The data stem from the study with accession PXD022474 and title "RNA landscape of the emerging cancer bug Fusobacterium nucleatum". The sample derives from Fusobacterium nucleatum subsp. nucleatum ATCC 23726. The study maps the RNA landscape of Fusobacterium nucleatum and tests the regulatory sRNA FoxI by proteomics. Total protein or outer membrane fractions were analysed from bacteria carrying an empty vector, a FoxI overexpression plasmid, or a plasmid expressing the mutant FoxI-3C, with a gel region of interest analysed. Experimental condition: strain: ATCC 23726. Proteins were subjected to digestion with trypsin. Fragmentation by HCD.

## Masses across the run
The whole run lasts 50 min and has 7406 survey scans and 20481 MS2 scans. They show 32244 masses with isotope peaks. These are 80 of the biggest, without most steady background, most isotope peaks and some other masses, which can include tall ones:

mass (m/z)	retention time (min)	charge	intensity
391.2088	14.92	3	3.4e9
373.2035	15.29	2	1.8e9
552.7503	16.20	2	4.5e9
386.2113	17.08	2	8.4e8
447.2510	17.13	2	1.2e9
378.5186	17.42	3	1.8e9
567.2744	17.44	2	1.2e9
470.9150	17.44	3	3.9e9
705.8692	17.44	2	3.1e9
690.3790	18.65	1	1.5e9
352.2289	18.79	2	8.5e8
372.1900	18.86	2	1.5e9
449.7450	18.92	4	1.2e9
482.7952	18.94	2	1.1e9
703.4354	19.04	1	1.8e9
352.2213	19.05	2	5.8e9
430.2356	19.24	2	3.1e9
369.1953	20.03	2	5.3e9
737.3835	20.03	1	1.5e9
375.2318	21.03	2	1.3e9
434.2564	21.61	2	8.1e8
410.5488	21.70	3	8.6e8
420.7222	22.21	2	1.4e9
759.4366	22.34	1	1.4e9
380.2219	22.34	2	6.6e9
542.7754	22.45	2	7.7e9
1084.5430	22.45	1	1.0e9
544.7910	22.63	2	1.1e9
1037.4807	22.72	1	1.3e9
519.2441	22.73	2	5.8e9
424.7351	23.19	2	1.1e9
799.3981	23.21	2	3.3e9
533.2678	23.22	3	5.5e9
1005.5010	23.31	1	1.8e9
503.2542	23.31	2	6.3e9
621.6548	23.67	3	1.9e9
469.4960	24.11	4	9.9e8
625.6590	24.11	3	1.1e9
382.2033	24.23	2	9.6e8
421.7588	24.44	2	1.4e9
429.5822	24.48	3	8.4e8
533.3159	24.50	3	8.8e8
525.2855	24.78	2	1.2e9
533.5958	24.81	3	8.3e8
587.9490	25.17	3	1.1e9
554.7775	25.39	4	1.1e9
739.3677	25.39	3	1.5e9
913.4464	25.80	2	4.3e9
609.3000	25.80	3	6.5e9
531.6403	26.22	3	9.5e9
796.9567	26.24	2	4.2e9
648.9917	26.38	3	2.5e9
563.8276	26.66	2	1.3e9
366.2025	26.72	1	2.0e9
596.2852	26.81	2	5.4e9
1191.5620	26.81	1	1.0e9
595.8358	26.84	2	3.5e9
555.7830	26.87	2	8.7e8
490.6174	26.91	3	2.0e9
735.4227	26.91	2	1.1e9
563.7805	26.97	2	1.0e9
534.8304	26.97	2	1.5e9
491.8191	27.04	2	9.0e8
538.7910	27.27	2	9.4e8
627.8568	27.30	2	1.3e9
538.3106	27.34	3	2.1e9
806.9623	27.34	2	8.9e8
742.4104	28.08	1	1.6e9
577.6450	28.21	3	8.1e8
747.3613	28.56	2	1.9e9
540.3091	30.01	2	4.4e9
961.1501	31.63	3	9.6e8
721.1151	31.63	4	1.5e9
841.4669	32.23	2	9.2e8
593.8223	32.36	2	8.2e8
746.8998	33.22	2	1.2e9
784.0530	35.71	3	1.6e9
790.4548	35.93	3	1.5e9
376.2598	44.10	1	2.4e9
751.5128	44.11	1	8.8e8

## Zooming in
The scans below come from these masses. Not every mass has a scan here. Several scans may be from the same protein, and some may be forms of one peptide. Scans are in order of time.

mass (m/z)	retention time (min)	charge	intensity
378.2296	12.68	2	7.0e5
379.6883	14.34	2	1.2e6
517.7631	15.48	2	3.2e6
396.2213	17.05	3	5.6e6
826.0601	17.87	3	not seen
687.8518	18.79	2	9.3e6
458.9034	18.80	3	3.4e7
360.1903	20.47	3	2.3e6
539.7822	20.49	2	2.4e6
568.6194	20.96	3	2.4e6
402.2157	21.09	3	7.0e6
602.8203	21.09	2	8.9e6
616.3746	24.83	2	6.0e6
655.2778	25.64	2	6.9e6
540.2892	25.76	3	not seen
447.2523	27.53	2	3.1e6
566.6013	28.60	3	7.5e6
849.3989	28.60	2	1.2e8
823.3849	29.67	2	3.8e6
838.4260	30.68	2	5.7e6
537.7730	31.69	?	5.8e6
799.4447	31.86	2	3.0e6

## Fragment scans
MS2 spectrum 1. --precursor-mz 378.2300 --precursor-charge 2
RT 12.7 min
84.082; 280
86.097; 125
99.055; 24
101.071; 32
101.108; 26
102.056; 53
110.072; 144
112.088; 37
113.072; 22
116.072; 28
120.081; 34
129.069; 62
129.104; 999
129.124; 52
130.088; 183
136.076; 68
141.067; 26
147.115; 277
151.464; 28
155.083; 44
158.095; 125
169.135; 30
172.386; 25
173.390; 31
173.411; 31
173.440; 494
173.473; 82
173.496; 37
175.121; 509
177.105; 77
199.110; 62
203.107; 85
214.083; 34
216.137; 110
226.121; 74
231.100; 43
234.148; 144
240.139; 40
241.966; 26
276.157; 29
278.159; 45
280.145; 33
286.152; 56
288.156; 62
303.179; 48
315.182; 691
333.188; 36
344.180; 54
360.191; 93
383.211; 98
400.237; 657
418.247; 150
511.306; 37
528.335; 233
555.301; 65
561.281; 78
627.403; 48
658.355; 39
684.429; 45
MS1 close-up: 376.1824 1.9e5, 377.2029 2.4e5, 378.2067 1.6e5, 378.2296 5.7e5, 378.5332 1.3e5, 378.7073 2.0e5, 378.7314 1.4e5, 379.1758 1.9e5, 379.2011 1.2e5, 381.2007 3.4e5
Top hit: AGVKPQR
Match probability: 0.99
Ion assignments: imm K-NH3 84.082 | a2 101.071 | imm K 101.108 | imm R-NH3 112.088 | b2 129.069 | y1-NH3 158.095 | y1 175.121 | y2-NH3 286.152 | y2 303.179 | y3-NH3 383.211 | y3 400.237 | y4-NH3 511.306 | y4 528.335 | y5 627.403 | y6 684.429

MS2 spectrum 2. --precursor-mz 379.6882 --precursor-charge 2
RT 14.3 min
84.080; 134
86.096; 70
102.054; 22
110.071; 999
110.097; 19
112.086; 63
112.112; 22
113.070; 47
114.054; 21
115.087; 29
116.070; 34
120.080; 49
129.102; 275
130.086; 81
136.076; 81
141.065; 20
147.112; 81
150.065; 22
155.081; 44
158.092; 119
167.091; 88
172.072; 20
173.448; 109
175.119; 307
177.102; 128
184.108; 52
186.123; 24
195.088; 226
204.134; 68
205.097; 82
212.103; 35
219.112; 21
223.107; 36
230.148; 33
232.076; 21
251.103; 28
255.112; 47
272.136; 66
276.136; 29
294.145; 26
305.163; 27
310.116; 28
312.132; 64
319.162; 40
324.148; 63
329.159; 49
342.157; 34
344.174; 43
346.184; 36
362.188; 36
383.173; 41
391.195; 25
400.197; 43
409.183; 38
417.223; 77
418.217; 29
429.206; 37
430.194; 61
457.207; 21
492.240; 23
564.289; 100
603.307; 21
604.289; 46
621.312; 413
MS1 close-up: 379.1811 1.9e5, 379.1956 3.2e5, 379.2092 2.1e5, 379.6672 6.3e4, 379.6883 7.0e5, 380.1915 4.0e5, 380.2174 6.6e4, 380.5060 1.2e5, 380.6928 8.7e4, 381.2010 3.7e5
Top hit: HGFAGNR
Match probability: 0.98
Ion assignments: imm H 110.071 | imm R-NH3 112.086 | imm F 120.080 | y1-NH3 158.092 | a2 167.091 | int GN 172.072 | y1 175.119 | int GF-CO 177.102 | b2 195.088 | int GF 205.097 | int FA 219.112 | y2-NH3 272.136 | int GFA 276.136 | b3-H2O 324.148 | y3-NH3 329.159 | b3 342.157 | y3 346.184 | y4-NH3 400.197 | y4 417.223 | y5 564.289 | y6-NH3 604.289 | y6 621.312

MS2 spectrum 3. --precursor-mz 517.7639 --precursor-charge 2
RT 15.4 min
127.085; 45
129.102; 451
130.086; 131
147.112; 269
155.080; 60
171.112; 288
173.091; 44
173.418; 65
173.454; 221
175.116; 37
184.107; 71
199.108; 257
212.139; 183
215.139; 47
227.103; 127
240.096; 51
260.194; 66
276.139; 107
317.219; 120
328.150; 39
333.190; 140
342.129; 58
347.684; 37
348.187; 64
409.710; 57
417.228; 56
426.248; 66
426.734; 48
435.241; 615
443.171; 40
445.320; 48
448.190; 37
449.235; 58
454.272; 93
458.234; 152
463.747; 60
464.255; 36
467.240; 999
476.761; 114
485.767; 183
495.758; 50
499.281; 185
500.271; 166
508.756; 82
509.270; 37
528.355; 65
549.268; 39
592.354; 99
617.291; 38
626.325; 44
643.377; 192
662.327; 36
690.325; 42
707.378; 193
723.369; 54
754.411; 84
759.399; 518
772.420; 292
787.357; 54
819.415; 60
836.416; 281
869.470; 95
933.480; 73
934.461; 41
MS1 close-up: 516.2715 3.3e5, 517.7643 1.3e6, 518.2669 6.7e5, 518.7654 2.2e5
Top hit: TPEDM[+15.9949]KGLK
Match probability: 0.99
Ion assignments: y1-H2O 129.102 | y1-NH3 130.086 | y1 147.112 | a2 171.112 | b2 199.108 | y2 260.194 | y3 317.219 | b3 328.150 | int PED 342.129 | y7-H2O++ 409.710 | y8-CH4SO++ 435.241 | b4 443.171 | y4 445.320 | y8-H2O++ 458.234 | y8++ 467.240 | parent-CH4SO++ 485.767 | parent-H2O++ 508.756 | y5 592.354 | y6-CH4SO 643.377 | y6 707.378 | y7-CH4SO 772.420 | y7 836.416 | y8-CH4SO 869.470 | y8 933.480

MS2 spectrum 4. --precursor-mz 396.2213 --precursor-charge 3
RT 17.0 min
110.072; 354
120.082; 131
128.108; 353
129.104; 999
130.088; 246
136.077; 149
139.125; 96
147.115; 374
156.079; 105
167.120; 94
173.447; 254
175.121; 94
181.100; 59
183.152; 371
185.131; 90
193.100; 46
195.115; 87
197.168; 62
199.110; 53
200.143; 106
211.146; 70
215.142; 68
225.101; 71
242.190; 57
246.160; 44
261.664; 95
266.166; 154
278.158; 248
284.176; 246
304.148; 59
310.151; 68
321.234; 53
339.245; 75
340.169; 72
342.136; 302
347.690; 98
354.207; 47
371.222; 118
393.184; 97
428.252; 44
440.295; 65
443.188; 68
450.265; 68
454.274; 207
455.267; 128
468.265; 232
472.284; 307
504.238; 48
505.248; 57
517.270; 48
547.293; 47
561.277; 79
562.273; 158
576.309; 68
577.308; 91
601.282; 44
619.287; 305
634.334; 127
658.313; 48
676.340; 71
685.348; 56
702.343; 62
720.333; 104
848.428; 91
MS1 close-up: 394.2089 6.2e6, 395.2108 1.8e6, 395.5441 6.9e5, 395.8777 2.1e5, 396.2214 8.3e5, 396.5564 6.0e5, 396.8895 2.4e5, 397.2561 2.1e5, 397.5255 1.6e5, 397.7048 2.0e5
Top hit: KPIKTPEDMK
Match probability: 0.99
Ion assignments: y1-H2O 129.104 | y1-NH3 130.088 | y1 147.115 | y2 278.158 | y5++ 310.151 | b3-H2O 321.234 | b3 339.245 | y3 393.184 | b8++ 455.267 | y5-H2O 601.282 | y5 619.287 | y6 720.333 | y7 848.428

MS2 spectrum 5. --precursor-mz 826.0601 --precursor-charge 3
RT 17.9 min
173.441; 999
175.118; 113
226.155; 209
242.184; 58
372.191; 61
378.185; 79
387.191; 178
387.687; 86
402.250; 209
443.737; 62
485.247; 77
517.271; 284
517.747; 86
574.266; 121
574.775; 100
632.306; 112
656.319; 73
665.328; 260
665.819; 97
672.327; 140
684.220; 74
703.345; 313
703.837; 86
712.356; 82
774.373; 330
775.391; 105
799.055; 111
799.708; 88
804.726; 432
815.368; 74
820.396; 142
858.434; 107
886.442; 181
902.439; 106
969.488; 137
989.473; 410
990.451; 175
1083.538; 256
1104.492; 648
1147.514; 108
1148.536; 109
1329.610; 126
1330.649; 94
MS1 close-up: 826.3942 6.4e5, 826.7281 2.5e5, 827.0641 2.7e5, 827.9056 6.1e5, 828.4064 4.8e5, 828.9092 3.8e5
Top hit: TRNYHTLM[+15.9949]NPKDSQAADDQVR
Match probability: 0.99
Ion assignments: y1 175.118 | int PK 226.155 | b6-H2O++ 378.185 | b6++ 387.191 | y7++ 387.687 | y3 402.250 | b7++ 443.737 | y4 517.271 | b9++ 574.266 | y5 632.306 | y12-H2O++ 656.319 | y12++ 665.328 | b5 672.327 | y6 703.345 | y7 774.373 | parent-NH3+++ 820.396 | b7 886.442 | y8 902.439 | y9 989.473 | b9-CH4SO 1083.538 | y10 1104.492 | b9 1147.514

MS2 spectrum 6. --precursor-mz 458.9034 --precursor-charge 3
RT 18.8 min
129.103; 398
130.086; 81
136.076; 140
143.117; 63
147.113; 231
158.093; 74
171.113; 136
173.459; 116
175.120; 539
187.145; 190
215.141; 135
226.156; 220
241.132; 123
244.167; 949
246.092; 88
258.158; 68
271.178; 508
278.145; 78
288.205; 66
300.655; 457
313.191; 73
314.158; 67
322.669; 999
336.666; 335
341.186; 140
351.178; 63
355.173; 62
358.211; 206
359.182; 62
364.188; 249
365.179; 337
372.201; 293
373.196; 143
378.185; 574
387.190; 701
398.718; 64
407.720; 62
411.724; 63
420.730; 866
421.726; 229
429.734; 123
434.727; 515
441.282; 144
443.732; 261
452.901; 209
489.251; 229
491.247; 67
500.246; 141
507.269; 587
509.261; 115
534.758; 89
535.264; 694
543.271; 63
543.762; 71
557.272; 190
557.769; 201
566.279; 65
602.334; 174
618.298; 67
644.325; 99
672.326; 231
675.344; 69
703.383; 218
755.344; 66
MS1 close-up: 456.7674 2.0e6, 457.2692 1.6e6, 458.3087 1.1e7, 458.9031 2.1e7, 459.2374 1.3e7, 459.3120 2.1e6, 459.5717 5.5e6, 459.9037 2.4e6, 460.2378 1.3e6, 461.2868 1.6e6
Against scan 5, the neutral mass is about 1101.47 Da lighter. The peaks in common include scan 5's b5, b6++ and b7++.
Top hit: TRNYHTLMNPK
Match probability: 0.99
Ion assignments: y1-H2O 129.103 | y1-NH3 130.086 | imm Y 136.076 | y1 147.113 | int TL-CO 187.145 | int TL 215.141 | y2-H2O 226.156 | b2-NH3 241.132 | y2 244.167 | int MN 246.092 | b2 258.158 | b5++ 336.666 | y3-NH3 341.186 | b3-NH3 355.173 | y3 358.211 | b3 372.201 | b6-H2O++ 378.185 | b6++ 387.190 | y7-H2O++ 411.724 | y7++ 420.730 | b7-H2O++ 434.727 | b7++ 443.732 | parent-H2O+++ 452.901 | y4 489.251 | b8-H2O++ 500.246 | a4 507.269 | b4 535.264 | b9-H2O++ 557.272 | b9-H2O++ M+1 557.769 | b9++ 566.279 | y5 602.334 | a5 644.325 | b5 672.326 | y6 703.383

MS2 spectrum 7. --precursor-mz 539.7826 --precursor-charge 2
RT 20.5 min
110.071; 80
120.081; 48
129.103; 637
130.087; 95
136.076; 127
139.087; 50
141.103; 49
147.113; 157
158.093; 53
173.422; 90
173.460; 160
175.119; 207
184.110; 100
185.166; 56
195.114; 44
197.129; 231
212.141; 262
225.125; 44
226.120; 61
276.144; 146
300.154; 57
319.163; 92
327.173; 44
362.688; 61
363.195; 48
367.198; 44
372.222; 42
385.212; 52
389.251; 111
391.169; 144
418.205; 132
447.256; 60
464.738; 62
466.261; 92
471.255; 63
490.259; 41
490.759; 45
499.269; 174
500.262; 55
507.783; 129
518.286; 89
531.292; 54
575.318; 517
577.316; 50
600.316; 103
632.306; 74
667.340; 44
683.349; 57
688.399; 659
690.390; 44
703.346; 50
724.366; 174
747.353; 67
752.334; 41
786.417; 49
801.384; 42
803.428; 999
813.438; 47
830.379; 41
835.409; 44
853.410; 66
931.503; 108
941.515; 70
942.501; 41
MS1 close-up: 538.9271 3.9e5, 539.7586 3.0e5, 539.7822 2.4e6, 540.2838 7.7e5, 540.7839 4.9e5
Top hit: M[+15.9949]KDLGELTR
Match probability: 0.99
Ion assignments: y1-NH3 158.093 | y1 175.119 | b2-CH4SO 212.141 | int LGE 300.154 | y3-NH3 372.222 | y3 389.251 | b3 391.169 | y8++ 466.261 | parent-CH4SO++ 507.783 | y4 518.286 | y5 575.318 | y6 688.399 | y7 803.428

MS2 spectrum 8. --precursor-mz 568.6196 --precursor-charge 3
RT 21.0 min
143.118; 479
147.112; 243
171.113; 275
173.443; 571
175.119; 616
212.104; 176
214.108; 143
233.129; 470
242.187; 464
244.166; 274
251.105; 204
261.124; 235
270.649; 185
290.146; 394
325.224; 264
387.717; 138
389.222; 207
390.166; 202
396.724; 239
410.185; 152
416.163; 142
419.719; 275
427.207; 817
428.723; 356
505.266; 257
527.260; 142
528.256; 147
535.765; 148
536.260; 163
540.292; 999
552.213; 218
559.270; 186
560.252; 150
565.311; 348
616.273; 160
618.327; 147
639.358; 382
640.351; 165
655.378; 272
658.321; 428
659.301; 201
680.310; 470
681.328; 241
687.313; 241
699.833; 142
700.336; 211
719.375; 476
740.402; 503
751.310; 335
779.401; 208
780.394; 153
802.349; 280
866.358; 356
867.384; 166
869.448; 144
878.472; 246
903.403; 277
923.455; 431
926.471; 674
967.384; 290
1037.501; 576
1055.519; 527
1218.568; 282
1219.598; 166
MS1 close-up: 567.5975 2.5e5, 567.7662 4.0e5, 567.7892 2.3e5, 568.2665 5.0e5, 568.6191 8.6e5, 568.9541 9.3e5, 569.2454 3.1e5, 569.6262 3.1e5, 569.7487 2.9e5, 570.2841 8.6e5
Top hit: LKM[+15.9949]PYEGETVIHDR
Match probability: 0.99
Ion assignments: y1 175.119 | y3++ 214.108 | b2 242.187 | y4++ 270.649 | y2 290.146 | b3-CH4SO 325.224 | b3 389.222 | int PYE 390.166 | y3-NH3 410.185 | y3 427.207 | y9++ 528.256 | y4 540.292 | y5 639.358 | y11++ 658.321 | y6 740.402 | y7 869.448 | y8 926.471 | y9-H2O 1037.501 | y9 1055.519 | y10 1218.568

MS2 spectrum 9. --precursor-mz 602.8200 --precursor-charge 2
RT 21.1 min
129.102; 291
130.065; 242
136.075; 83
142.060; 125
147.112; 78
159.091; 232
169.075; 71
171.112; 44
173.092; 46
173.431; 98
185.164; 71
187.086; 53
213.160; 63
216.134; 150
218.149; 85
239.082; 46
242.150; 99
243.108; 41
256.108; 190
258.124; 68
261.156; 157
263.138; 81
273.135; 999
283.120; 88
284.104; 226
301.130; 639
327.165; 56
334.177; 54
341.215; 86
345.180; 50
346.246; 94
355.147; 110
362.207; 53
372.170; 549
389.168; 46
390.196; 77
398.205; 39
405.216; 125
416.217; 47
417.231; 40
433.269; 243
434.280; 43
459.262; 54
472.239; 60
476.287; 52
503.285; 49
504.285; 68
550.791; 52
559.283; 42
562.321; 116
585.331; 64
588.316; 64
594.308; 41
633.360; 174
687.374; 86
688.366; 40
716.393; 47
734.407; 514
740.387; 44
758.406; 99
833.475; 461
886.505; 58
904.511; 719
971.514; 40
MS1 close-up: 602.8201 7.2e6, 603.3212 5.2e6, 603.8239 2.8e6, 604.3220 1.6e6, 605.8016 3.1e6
Top hit: NWAVTAESKAK
Match probability: 0.99
Ion assignments: y1-H2O 129.102 | y1 147.112 | imm W 159.091 | int AV 171.112 | int TA 173.092 | int SK 216.134 | y2 218.149 | int WA 258.124 | a2 273.135 | b2-H2O 283.120 | b2-NH3 284.104 | b2 301.130 | int ESK-H2O 327.165 | int ESK 345.180 | y3 346.246 | b3 372.170 | int TAES 389.168 | int AESK 416.217 | y5 562.321 | parent-NH3++ 594.308 | y6 633.360 | y7-H2O 716.393 | y7 734.407 | y8 833.475 | y9-H2O 886.505 | y9 904.511

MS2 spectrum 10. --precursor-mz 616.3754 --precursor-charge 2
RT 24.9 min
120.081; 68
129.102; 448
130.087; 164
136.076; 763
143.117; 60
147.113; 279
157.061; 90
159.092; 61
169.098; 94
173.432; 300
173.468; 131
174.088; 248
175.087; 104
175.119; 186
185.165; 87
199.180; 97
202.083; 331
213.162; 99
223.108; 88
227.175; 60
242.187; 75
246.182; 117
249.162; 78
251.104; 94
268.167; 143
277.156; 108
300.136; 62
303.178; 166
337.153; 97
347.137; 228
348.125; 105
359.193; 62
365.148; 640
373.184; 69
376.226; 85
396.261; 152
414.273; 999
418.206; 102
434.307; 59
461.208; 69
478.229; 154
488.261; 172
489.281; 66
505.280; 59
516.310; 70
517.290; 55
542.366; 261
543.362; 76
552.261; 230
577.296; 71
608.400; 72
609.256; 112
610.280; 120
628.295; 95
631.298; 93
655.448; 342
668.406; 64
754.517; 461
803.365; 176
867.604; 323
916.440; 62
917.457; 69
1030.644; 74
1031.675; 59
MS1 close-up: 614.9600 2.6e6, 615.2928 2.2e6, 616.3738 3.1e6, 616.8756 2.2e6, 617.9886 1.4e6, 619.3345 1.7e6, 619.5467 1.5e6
Top hit: NSYLVIKPAVK
Match probability: 0.99
Ion assignments: y1-H2O 129.102 | y1-NH3 130.087 | imm Y 136.076 | y1 147.113 | int PA 169.098 | a2 174.088 | int LV-CO 185.165 | b2 202.083 | int LV 213.162 | int SY-CO 223.108 | int IK 242.187 | y2 246.182 | int YL-CO 249.162 | int SY 251.104 | int PAV 268.167 | int YL 277.156 | a3 337.153 | b3-H2O 347.137 | b3-NH3 348.125 | b3 365.148 | int YLV 376.226 | y4-H2O 396.261 | y4 414.273 | y8++ 434.307 | b4-NH3 461.208 | b4 478.229 | y5 542.366 | b5 577.296 | y6 655.448 | y7 754.517 | y8 867.604

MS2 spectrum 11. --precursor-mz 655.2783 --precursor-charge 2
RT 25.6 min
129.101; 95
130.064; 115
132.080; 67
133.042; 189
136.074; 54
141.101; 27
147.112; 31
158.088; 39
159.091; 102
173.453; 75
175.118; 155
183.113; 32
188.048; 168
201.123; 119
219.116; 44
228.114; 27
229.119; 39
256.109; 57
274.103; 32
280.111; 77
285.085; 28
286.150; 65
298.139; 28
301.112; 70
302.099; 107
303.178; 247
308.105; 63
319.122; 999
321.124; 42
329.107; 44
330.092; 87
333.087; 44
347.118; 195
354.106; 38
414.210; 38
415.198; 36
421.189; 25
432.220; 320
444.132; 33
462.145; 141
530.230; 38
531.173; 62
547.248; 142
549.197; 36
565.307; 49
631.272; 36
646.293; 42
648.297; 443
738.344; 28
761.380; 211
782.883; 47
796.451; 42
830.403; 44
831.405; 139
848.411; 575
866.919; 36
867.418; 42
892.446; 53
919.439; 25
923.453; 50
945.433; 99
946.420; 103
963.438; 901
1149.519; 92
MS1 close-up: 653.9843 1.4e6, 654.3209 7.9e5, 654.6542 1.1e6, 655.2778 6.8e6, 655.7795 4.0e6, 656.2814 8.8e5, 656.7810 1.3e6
Top hit: C[+57.0215]WDSLTDEQR
Match probability: 0.99
Ion assignments: a1 133.042 | imm W 159.091 | y1 175.118 | int SL-H2O 183.113 | int SL 201.123 | y2-NH3 286.150 | y2 303.178 | a2 319.122 | b2-H2O 329.107 | b2 347.118 | y3-H2O 414.210 | y3-NH3 415.198 | y3 432.220 | b3-H2O 444.132 | b3 462.145 | y4 547.248 | y5-NH3 631.272 | y5 648.297 | y6 761.380 | y7-H2O 830.403 | y7 848.411 | y8-H2O 945.433 | y8-NH3 946.420 | y8 963.438 | y9 1149.519

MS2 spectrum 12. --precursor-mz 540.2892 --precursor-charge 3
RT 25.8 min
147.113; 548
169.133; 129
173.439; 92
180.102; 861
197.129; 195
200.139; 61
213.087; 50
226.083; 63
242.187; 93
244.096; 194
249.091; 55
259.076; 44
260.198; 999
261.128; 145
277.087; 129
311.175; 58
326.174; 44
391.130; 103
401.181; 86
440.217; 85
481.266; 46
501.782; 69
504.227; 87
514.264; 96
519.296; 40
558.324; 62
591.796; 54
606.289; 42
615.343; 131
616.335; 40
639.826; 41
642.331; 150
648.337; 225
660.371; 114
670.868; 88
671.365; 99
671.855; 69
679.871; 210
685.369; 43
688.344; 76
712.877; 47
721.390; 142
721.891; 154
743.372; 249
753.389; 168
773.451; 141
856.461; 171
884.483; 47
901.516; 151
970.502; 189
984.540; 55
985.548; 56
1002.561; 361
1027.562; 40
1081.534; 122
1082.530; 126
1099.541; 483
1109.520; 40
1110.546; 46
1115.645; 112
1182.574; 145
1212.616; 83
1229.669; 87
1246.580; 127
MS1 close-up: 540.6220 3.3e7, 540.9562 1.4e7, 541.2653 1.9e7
Top hit: IM[+15.9949]ENLTQIREDIK
Match probability: 0.99
Ion assignments: y1 147.113 | b2-CH4SO 197.129 | y2-H2O 242.187 | y2 260.198 | b2 261.128 | b3-CH4SO 326.174 | int M[+15.9949]EN 391.130 | int RED 401.181 | b4-CH4SO 440.217 | y8++ 501.782 | int IRED 514.264 | y9++ 558.324 | y10++ 615.343 | y5 660.371 | y11-H2O++ 670.868 | y11-NH3++ 671.365 | y11++ 679.871 | y12-CH4SO++ 721.390 | y12-CH4SO++ M+1 721.891 | y12++ 753.389 | y6 773.451 | y7-NH3 884.483 | y7 901.516 | y8-H2O 984.540 | y8-NH3 985.548 | y8 1002.561 | y9 1115.645 | y10 1229.669

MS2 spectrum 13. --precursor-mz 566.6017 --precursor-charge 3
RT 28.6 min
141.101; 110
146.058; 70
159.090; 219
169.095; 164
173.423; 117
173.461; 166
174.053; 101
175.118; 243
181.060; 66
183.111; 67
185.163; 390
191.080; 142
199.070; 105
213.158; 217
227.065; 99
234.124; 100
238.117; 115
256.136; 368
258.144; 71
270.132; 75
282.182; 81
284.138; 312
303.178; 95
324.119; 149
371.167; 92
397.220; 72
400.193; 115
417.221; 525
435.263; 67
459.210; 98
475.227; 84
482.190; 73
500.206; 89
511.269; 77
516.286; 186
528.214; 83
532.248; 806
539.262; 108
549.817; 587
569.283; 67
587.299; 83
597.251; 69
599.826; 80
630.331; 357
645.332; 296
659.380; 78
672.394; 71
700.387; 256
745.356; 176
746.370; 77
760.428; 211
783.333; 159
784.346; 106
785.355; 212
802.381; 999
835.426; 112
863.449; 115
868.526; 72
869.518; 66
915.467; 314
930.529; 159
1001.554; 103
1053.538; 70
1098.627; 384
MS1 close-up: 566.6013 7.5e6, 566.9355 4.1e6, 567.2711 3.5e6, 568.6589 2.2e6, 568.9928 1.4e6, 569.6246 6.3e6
Top hit: EDPASPWLGDNVNAGR
Match probability: 0.99
Ion assignments: imm W 159.090 | y1 175.118 | b2-H2O 227.065 | y3 303.178 | b3-H2O 324.119 | y4-NH3 400.193 | y4 417.221 | b5-H2O 482.190 | b5 500.206 | y5 516.286 | int PASPW 539.262 | b6 597.251 | y6 630.331 | y7 745.356 | b7 783.333 | y8-NH3 785.355 | y8 802.381 | y9 915.467

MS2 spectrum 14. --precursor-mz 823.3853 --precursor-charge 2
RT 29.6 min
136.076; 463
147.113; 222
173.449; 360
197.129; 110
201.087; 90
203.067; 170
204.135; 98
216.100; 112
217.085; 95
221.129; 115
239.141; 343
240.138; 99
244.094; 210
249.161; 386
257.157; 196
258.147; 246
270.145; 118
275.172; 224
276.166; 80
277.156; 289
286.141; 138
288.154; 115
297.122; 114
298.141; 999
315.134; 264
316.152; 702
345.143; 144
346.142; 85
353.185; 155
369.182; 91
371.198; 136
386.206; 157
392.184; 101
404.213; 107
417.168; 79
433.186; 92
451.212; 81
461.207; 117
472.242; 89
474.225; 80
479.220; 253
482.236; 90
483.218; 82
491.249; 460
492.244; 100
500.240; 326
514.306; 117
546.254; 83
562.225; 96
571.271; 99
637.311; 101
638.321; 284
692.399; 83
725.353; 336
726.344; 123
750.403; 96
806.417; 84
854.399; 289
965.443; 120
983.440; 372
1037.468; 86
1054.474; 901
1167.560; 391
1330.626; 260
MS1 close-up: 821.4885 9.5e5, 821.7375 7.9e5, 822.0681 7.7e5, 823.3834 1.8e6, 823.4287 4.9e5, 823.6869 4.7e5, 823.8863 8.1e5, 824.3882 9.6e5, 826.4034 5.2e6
Top hit: DSIYLAEESFSEQK
Match probability: 0.99
Ion assignments: imm Y 136.076 | y1 147.113 | int AE 201.087 | b2 203.067 | int ES 217.085 | int IY-CO 249.161 | y2-NH3 258.147 | y2 275.172 | int IY 277.156 | a3 288.154 | b3-H2O 298.141 | b3 316.152 | int SEQ 345.143 | y3-H2O 386.206 | y3 404.213 | b4-H2O 461.207 | y4-NH3 474.225 | b4 479.220 | y8-H2O++ 483.218 | y4 491.249 | y5 638.321 | y6 725.353 | y7 854.399 | y8-H2O 965.443 | y8 983.440 | y9-NH3 1037.468 | y9 1054.474 | y10 1167.560 | y11 1330.626

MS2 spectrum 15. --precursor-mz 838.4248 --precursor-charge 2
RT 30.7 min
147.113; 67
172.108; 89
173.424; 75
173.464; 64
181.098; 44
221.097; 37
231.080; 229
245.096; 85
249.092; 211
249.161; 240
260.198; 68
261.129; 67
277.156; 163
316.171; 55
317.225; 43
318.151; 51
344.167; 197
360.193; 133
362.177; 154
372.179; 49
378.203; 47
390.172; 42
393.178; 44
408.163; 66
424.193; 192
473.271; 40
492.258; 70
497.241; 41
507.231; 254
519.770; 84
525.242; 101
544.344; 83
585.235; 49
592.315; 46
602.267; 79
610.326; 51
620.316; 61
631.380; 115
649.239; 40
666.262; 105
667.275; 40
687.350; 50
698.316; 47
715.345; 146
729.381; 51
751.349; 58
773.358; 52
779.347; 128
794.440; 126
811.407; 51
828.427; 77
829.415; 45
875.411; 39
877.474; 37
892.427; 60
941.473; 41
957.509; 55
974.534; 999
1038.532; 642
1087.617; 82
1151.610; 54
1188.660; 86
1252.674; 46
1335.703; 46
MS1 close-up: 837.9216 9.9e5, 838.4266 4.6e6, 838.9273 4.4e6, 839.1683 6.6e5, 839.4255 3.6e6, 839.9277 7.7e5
Top hit: YLM[+15.9949]TLPM[+15.9949]YSGNILK
Match probability: 0.99
Ion assignments: y1 147.113 | a2 249.161 | y2 260.198 | b2 277.156 | int LM[+15.9949]T-H2O 344.167 | b3-CH4SO 360.193 | int LM[+15.9949]T 362.177 | int PM[+15.9949]Y 408.163 | b3 424.193 | a4 497.241 | b4-H2O 507.231 | y9++ 519.770 | b4 525.242 | y5 544.344 | b5-H2O 620.316 | y6 631.380 | int PM[+15.9949]YSGN 666.262 | y7 794.440 | parent-H2O++ 829.415 | y8 941.473 | y9-CH4SO 974.534 | y9 1038.532 | y10-CH4SO 1087.617 | y10 1151.610 | y11-CH4SO 1188.660 | y11 1252.674 | y12-CH4SO 1335.703

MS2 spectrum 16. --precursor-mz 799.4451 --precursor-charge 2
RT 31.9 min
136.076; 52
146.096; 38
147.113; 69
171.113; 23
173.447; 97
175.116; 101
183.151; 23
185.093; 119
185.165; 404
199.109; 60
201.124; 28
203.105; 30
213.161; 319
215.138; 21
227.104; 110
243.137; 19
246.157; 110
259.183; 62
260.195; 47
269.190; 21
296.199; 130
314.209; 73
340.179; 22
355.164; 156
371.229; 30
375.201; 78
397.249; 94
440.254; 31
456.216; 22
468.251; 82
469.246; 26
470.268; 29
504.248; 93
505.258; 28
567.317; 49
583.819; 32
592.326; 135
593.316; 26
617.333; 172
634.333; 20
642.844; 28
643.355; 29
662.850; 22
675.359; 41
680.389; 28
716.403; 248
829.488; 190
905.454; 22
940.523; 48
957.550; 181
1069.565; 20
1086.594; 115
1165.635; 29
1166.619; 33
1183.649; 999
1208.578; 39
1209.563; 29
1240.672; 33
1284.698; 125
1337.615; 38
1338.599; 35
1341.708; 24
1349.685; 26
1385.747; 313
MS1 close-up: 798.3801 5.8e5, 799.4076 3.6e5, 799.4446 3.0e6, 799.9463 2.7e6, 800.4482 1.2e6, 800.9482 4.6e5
Top hit: IVTTPEQIVLEEAR
Match probability: 0.99
Ion assignments: int TP-CO 171.113 | int TT-H2O 185.093 | a2 185.165 | int TP 199.109 | int VT 201.124 | int TT 203.105 | b2 213.161 | int PE 227.104 | int LE 243.137 | y2 246.157 | b3-H2O 296.199 | b3 314.209 | int PEQ 355.164 | y3 375.201 | b4-H2O 397.249 | int TPEQ 456.216 | int PEQI 468.251 | y8-H2O++ 470.268 | y4 504.248 | int PEQIV 567.317 | y10-NH3++ 583.819 | y10++ 592.326 | y5 617.333 | y11-NH3++ 634.333 | y11++ 642.844 | y6 716.403 | y7 829.488 | y8-NH3 940.523 | y8 957.550 | y9-NH3 1069.565 | y9 1086.594 | y10-H2O 1165.635 | y10-NH3 1166.619 | y10 1183.649 | y11 1284.698 | y12 1385.747

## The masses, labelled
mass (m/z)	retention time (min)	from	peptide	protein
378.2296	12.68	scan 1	AGVKPQR	rplC
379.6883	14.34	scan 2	HGFAGNR	a variant or close relative of rplC
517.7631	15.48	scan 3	TPEDM[+15.9949]KGLK	Bacterial extracellular solute-binding protein, family 7 (D5RB53)
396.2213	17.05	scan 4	KPIKTPEDMK	Bacterial extracellular solute-binding protein, family 7 (D5RB53)
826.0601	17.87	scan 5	TRNYHTLM[+15.9949]NPKDSQAADDQVR	Major outer membrane protein (D5RCR8)
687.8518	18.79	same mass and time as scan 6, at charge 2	TRNYHTLMNPK	Major outer membrane protein (D5RCR8)
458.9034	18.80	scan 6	TRNYHTLMNPK	Major outer membrane protein (D5RCR8)
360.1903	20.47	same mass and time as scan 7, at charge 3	M[+15.9949]KDLGELTR	gltX
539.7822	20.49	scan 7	M[+15.9949]KDLGELTR	gltX
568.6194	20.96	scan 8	LKM[+15.9949]PYEGETVIHDR	gltX
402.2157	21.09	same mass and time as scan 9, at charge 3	NWAVTAESKAK	Major outer membrane protein (D5RCR8)
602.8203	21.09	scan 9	NWAVTAESKAK	Major outer membrane protein (D5RCR8)
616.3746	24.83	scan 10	NSYLVIKPAVK	rplC
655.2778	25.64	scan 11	C[+57.0215]WDSLTDEQR	Bacterial extracellular solute-binding protein, family 7 (D5RB53)
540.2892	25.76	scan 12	IM[+15.9949]ENLTQIREDIK	Bacterial extracellular solute-binding protein, family 7 (D5RB53)
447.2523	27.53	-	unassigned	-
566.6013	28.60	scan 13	EDPASPWLGDNVNAGR	Major outer membrane protein (D5RCR8)
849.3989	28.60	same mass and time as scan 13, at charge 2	EDPASPWLGDNVNAGR	Major outer membrane protein (D5RCR8)
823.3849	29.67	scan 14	DSIYLAEESFSEQK	arsA
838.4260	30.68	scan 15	YLM[+15.9949]TLPM[+15.9949]YSGNILK	etfA
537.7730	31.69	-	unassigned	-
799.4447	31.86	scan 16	IVTTPEQIVLEEAR	arsA

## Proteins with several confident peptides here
- Scans 1, 2 and 10: 3 peptides of Large ribosomal subunit protein uL3 (rplC, Q8RIF5) or of its close relatives.
- Scans 3, 4, 11 and 12: 4 peptides of Bacterial extracellular solute-binding protein, family 7 (HMPREF0397_0438, D5RB53). These scans cover residues 168-180, 257-266 and 332-344 of its 347 residues.
- Scans 5, 6, 9 and 13: 4 peptides of Major outer membrane protein (HMPREF0397_1003, D5RCR8). These scans cover residues 78-93, 112-132 and 342-352 of its 368 residues.
- Scans 7 and 8: 2 peptides of Glutamate--tRNA ligase (gltX, Q8RDZ8). These scans cover residues 161-174 and 333-341 of its 510 residues.
- Scans 14 and 16: 2 peptides of arsenite-transporting ATPase (arsA, D5REL5). These scans cover residues 211-224 and 264-277 of its 388 residues.